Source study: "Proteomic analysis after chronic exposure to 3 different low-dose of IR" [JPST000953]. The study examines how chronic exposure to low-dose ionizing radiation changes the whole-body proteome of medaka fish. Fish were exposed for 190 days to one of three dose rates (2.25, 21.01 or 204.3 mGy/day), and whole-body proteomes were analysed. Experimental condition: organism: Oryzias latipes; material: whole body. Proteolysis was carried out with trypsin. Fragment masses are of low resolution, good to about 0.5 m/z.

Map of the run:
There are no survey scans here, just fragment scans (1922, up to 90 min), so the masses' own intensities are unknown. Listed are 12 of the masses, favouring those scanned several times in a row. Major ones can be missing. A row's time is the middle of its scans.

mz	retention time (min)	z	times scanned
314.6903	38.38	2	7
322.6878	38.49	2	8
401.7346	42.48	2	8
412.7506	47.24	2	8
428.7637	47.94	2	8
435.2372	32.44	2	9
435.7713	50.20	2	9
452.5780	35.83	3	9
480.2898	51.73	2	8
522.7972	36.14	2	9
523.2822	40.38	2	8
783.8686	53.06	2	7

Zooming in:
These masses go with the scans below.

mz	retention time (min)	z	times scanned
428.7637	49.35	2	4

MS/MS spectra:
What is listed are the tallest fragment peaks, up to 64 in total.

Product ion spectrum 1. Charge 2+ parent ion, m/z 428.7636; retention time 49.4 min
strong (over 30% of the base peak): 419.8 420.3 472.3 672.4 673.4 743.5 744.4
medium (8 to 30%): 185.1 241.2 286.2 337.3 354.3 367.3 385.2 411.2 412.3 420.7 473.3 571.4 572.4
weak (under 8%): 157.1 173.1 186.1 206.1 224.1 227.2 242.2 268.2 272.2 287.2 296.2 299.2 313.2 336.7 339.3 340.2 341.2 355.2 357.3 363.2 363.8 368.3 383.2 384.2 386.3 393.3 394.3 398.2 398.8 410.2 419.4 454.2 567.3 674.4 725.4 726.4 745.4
Peak annotations:
472.3	y4
672.4	y6
743.5	y7
185.1	b2
272.2	b3
725.4	y7-H2O
357.3	a4
367.3	b4-H2O or y3-H2O
385.2	y3 or b4
419.8	precursor-H2O++
473.3	y4 iso1
673.4	y6 iso1
744.4	y7 iso1
Ranking:
#1 LASLSPLR: high, 95%

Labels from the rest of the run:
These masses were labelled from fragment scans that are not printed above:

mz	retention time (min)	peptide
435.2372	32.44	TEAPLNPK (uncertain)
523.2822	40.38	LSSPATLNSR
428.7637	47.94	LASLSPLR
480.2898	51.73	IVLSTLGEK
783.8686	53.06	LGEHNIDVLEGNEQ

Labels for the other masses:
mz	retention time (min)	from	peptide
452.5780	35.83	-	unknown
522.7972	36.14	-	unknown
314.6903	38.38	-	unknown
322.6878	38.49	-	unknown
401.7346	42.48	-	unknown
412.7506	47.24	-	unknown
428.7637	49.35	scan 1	LASLSPLR
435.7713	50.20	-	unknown